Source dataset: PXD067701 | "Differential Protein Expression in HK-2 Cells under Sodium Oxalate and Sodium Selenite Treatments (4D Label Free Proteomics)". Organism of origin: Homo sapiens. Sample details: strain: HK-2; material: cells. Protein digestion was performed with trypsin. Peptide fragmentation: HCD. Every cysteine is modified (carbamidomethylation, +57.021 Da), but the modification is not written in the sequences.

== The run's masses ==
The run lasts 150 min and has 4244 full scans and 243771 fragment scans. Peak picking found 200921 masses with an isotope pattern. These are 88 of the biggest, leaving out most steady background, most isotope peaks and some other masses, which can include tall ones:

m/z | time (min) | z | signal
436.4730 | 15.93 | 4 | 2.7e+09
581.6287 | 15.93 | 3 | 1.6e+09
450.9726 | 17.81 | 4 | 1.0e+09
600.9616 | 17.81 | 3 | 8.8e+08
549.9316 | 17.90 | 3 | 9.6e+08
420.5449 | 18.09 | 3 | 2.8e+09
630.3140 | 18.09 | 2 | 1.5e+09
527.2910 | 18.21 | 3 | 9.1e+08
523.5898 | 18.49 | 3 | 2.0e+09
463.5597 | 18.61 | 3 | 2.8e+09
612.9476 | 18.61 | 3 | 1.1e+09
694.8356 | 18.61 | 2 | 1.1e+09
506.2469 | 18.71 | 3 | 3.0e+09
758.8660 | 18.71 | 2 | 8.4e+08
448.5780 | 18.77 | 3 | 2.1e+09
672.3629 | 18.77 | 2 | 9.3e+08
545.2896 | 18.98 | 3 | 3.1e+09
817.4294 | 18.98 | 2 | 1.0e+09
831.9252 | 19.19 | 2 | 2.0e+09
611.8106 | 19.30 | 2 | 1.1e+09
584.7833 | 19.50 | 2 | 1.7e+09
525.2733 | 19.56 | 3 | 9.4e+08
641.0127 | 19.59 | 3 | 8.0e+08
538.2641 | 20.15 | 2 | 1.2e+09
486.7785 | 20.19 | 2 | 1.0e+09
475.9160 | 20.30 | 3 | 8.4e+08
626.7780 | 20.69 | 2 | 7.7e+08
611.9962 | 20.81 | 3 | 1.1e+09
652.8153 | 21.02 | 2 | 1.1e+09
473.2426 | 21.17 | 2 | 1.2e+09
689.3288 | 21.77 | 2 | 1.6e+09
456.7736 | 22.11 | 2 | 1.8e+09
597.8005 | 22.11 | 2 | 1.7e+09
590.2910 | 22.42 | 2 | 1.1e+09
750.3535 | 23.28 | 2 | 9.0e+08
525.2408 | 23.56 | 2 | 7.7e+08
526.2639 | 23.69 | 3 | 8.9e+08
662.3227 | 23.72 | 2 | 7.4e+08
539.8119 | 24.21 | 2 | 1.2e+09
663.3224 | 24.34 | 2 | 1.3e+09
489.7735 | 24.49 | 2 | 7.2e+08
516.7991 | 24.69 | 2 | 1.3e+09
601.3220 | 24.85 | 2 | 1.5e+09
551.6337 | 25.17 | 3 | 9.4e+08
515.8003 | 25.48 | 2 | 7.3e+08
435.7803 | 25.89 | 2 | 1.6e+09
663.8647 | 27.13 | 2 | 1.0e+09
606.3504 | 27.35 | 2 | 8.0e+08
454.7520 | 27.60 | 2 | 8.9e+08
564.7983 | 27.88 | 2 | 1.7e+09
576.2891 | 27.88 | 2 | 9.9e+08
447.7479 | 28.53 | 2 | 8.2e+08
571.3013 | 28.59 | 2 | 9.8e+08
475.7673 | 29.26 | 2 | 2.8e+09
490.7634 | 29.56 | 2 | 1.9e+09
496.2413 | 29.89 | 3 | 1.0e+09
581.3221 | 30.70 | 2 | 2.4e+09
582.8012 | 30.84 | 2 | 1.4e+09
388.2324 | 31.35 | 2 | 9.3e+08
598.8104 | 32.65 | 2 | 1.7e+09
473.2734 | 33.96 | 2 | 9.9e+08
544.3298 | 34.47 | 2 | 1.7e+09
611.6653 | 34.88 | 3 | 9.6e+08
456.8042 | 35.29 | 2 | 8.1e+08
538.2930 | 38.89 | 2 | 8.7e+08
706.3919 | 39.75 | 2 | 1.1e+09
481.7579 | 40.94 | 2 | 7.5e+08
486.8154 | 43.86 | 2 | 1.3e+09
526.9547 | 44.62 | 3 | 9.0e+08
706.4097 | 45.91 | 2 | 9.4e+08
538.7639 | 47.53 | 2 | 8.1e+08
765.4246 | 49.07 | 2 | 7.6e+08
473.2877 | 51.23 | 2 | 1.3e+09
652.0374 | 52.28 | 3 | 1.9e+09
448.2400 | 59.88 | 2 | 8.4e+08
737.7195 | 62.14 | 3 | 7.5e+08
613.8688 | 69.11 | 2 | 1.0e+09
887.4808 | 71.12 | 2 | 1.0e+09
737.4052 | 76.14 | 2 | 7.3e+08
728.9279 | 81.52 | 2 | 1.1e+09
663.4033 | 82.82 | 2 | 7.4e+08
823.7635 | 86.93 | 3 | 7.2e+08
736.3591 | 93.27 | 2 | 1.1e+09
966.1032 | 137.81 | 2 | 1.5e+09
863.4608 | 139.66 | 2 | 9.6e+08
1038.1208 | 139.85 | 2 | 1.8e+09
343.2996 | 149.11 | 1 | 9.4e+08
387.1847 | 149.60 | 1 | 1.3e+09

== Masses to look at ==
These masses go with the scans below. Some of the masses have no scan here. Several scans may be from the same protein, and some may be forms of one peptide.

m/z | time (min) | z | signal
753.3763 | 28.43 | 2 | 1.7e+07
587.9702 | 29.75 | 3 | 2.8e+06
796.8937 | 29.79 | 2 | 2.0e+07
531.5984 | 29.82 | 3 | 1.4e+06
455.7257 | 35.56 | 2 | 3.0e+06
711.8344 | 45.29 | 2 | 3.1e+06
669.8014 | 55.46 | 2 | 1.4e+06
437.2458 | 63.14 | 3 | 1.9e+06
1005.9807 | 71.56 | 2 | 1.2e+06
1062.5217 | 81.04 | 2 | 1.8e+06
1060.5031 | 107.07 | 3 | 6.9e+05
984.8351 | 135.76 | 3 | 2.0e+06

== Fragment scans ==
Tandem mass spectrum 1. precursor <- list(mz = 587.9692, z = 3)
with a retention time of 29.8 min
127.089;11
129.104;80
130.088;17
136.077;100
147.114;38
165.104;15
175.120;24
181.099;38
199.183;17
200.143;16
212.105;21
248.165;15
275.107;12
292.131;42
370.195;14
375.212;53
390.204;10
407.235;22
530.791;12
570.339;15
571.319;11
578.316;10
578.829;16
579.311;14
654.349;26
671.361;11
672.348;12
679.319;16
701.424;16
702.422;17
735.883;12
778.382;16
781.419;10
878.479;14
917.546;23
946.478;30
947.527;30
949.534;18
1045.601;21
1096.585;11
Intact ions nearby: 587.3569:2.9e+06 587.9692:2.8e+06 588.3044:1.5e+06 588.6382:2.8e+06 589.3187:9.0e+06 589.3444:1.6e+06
Rank 1: YQYPNFAGPHAALANK, 90%
Protein: Eukaryotic translation initiation factor 2A (EIF2A, Q9BY44)
Peak identities: y1-H2O at 129.104, y1-NH3 at 130.088, Y immonium at 136.077, y1 at 147.114, b2-NH3 at 275.107, b2 at 292.131, y6-NH3 at 570.339, y13 2+ at 654.349, y14 2+ at 735.883, y9 at 878.479, y10 at 949.534, y11 at 1096.585

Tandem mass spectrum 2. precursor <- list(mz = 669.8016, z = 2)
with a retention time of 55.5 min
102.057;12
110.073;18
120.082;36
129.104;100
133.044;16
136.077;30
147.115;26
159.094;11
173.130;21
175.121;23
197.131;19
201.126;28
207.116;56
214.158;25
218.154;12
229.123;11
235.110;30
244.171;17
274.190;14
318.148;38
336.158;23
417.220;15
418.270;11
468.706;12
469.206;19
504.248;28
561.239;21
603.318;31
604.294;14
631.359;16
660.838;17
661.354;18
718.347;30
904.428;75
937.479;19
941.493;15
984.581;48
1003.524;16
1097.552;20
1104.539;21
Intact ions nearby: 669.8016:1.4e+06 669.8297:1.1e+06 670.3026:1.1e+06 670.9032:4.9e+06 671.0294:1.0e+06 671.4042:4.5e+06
Rank 1: unknown

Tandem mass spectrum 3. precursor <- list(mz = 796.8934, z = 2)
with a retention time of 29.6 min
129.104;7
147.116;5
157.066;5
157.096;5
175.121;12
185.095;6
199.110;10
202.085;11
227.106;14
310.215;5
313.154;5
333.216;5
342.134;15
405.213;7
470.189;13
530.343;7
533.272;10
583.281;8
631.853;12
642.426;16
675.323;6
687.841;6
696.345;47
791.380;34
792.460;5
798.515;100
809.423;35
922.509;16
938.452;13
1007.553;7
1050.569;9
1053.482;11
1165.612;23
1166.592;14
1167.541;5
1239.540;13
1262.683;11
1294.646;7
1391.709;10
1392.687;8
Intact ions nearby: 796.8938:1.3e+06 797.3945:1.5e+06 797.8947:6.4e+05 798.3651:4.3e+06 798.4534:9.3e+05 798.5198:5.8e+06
Rank 1: SNPEDQILYQTER, 99%
Protein: Malectin (MLEC, Q14165)
Peak identities: y1 at 175.121, b2 at 202.085, internal PED at 342.134, y3 at 405.213, internal PEDQ at 470.189, y4 at 533.272, internal PEDQI at 583.281, y11-NH3 2+ at 687.841, y11 2+ at 696.345, y6 at 809.423, y7 at 922.509, y8 at 1050.569, y9 at 1165.612, y10 at 1294.646, y11 at 1391.709

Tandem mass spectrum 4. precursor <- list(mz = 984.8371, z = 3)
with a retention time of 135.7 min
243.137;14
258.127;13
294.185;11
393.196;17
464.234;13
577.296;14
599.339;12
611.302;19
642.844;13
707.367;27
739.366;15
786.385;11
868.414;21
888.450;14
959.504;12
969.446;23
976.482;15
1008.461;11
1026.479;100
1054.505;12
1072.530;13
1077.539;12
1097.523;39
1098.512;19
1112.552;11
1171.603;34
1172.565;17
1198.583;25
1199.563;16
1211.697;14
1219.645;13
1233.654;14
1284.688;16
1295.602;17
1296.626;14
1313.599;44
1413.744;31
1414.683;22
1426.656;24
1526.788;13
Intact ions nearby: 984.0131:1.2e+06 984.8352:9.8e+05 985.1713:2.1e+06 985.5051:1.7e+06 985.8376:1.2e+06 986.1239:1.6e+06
Rank 1: KEIEVDSSPSVLEILDTAGTEQFASMR, 99%
Protein: Ras-related protein Rap-2b (RAP2B, P61225) (or a close relative)
Peak identities: internal EI at 243.137, y3 at 393.196, y4 at 464.234, b11-H2O 2+ at 577.296, b5 at 599.339, y5 at 611.302, b12 2+ at 642.844, b13 2+ at 707.367, y6 at 739.366, y7 at 868.414, b8 at 888.450, y8 at 969.446, y9-H2O at 1008.461, y9 at 1026.479, b10-H2O at 1054.505, b10 at 1072.530, y10 at 1097.523, b11 at 1171.603, y11 at 1198.583, b12 at 1284.688, y12-H2O at 1295.602, y12 at 1313.599, b13 at 1413.744, y13 at 1426.656, b14 at 1526.788

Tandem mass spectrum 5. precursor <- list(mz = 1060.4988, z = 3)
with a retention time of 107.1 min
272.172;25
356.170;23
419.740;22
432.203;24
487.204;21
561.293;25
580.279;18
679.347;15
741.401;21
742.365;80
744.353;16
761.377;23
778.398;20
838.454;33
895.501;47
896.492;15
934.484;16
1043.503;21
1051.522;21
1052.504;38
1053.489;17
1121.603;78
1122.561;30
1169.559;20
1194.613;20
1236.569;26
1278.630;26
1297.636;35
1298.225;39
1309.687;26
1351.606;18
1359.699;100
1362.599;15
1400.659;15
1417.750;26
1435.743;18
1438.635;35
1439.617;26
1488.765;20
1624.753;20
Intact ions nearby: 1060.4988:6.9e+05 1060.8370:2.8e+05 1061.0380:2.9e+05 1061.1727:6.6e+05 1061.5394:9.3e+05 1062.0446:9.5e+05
Rank 1: SYLHLFYEDCAGTALSDDPEGPPVLCPR, 90%
Protein: Neurensin-2 (NRSN2, Q9GZP1)
Peak identities: y2 at 272.172, y7 2+ at 419.740, y3 at 432.203, y10 2+ at 561.293, y6 at 741.401, y7 at 838.454, b8 at 1053.489, y12 at 1351.606, y13 at 1438.635

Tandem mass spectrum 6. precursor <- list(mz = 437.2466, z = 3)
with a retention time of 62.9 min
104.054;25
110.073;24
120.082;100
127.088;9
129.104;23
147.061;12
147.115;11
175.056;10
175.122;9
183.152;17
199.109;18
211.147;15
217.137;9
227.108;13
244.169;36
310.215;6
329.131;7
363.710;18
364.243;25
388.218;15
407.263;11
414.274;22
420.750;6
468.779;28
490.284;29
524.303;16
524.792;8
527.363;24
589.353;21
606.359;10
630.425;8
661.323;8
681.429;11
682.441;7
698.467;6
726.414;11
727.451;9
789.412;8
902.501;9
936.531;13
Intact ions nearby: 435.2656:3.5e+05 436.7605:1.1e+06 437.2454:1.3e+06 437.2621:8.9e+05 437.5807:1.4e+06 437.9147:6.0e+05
Rank 1: FPEPLHVFAPR, 99%
Protein: DNA (cytosine-5)-methyltransferase 1 (DNMT1, P26358)
Peak identities: H immonium at 110.073, F immonium at 120.082, y1 at 175.122, internal PL-CO at 183.152, internal PL at 211.147, a2 at 217.137, y6 2+ at 363.710, y8 2+ at 468.779, y4 at 490.284, y9-H2O 2+ at 524.303, y9-NH3 2+ at 524.792, y5 at 589.353, y6 at 726.414

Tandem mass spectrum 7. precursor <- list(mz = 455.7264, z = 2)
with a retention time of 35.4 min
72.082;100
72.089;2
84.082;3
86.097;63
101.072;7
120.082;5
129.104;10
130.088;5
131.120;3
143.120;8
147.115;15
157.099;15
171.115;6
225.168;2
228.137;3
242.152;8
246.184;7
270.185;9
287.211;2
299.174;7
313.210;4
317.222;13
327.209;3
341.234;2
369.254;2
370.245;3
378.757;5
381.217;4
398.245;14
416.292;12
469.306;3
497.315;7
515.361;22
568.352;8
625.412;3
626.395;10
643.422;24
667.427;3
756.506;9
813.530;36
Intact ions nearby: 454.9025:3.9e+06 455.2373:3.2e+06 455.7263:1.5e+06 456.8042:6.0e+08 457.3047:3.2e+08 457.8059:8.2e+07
Rank 1: PFMETSAK, 25%
Protein: Ras-related protein Rap-2b (RAP2B, P61225) (or a close relative), if the peptide is right
Peak identities: K-NH3 immonium at 84.082, F immonium at 120.082, y1-H2O at 129.104, y1-NH3 at 130.088, y1 at 147.115

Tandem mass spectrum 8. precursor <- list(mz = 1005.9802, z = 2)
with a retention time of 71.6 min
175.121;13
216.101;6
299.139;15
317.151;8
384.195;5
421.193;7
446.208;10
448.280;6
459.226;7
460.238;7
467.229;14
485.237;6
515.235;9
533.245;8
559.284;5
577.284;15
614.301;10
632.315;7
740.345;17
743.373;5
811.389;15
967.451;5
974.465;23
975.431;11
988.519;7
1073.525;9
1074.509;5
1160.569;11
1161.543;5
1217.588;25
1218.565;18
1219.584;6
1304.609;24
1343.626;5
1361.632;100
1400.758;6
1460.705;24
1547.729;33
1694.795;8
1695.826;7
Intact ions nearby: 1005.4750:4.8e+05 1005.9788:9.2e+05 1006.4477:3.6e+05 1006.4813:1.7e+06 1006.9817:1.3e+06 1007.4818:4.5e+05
Rank 1: SGATFSVGSGSVYAYGVMDR, 99%
Protein: Proteasome subunit beta type-5 (PSMB5, P28074)
Peak identities: y1 at 175.121, b3 at 216.101, b4-H2O at 299.139, b4 at 317.151, y3 at 421.193, b5-H2O at 446.208, b6-H2O at 533.245, y5 at 577.284, b7-H2O at 632.315, y6 at 740.345, y7 at 811.389, y8 at 974.465, y9 at 1073.525, y10 at 1160.569, y11 at 1217.588, y12 at 1304.609, y13-H2O at 1343.626, y13 at 1361.632, y14 at 1460.705, y15 at 1547.729, y16 at 1694.795

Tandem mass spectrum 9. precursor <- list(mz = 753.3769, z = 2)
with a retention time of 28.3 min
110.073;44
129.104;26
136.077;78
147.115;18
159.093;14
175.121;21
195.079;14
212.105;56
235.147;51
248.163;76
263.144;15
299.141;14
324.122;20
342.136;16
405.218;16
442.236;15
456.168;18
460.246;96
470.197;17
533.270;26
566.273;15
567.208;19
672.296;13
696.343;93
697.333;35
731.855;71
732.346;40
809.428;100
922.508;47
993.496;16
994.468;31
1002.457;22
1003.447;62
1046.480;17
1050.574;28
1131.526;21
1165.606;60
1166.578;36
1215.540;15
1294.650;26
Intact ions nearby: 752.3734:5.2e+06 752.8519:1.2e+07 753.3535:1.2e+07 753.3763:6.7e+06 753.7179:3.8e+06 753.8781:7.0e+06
Relative to scan 3, the neutral mass is about 87.03 Da lighter. The peaks in common include scan 3's y1, y4, y6, y7, y8, y9 and y10.
Rank 1: NPEDQILYQTER, 99%
Protein: Malectin (MLEC, Q14165)
Peak identities: Y immonium at 136.077, y1 at 175.121, b2-NH3 at 195.079, b2 at 212.105, b3-NH3 at 324.122, internal PED at 342.136, y6 2+ at 405.218, internal PEDQ at 470.197, y4 at 533.270, b5-NH3 at 567.208, y5 at 696.343, b6 at 697.333, y6 at 809.428, y7 at 922.508, y8 at 1050.574, y9 at 1165.606, y10 at 1294.650

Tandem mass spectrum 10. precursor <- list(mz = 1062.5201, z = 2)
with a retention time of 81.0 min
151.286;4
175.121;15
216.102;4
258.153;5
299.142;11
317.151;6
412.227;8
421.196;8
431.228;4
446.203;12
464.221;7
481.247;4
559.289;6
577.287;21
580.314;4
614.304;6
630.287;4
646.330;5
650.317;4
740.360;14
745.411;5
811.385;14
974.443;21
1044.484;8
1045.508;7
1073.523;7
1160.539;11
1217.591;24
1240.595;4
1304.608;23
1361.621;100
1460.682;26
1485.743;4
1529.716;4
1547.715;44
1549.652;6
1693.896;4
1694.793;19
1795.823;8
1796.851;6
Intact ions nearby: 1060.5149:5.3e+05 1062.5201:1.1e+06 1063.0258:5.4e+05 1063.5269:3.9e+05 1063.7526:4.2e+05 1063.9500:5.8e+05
Relative to scan 8, this peptide measures about 113.08 Da heavier. Recurring here: that scan's y1, y7, y9, y12, y13, y14 and y16.
Rank 1: ISGATFSVGSGSVYAYGVMDR, 99%
Protein: Proteasome subunit beta type-5 (PSMB5, P28074)
Peak identities: y1 at 175.121, b6-H2O at 559.289, b6 at 577.287, b7-H2O at 646.330, y7 at 811.385, y8 at 974.443, y9 at 1073.523, y10 at 1160.539, y12 at 1304.608, y13 at 1361.621, y14 at 1460.682, b16-H2O at 1529.716, b16 at 1547.715, y16 at 1694.793, y17 at 1795.823

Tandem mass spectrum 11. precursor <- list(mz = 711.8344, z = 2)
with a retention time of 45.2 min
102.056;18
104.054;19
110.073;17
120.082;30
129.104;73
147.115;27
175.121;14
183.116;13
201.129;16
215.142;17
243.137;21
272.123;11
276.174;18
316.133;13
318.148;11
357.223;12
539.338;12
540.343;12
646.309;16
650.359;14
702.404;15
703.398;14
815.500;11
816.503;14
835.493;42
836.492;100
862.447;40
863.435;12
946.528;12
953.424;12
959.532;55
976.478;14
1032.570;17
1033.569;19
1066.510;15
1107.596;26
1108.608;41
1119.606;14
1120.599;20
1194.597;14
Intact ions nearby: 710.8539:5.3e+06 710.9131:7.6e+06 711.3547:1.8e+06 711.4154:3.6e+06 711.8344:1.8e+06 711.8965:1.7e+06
Rank 1: MPSMNPDGFEAVK, 99%
Protein: Carboxypeptidase M (CPM, P14384)
Peak identities: E immonium at 102.056, M immonium at 104.054, F immonium at 120.082, y1-H2O at 129.104, y1 at 147.115, b3 at 316.133, y12 2+ at 646.309, y6 at 650.359, y8 at 862.447, y9 at 976.478

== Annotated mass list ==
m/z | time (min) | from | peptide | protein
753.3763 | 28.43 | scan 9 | NPEDQILYQTER | MLEC
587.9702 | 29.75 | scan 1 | YQYPNFAGPHAALANK | EIF2A
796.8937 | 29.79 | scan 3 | SNPEDQILYQTER | MLEC
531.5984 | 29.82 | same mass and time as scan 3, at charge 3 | SNPEDQILYQTER | MLEC
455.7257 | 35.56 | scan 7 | PFMETSAK (only a guess) | RAP2B (or a close relative), if the peptide is right
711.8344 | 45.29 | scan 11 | MPSMNPDGFEAVK | CPM
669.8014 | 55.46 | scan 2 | unassigned | -
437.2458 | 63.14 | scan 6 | FPEPLHVFAPR | DNMT1
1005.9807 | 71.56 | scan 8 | SGATFSVGSGSVYAYGVMDR | PSMB5
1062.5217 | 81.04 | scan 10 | ISGATFSVGSGSVYAYGVMDR | PSMB5
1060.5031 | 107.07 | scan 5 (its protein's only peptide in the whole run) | SYLHLFYEDCAGTALSDDPEGPPVLCPR | NRSN2 (rests on one peptide)
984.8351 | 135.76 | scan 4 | KEIEVDSSPSVLEILDTAGTEQFASMR | RAP2B (or a close relative)

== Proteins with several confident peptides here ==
- Scans 3 and 9: 2 peptides of Malectin (MLEC, Q14165). These scans cover residues 91-103 of its 292 residues.
- Scans 8 and 10: 2 peptides of Proteasome subunit beta type-5 (PSMB5, P28074). These scans cover residues 180-200 of its 263 residues.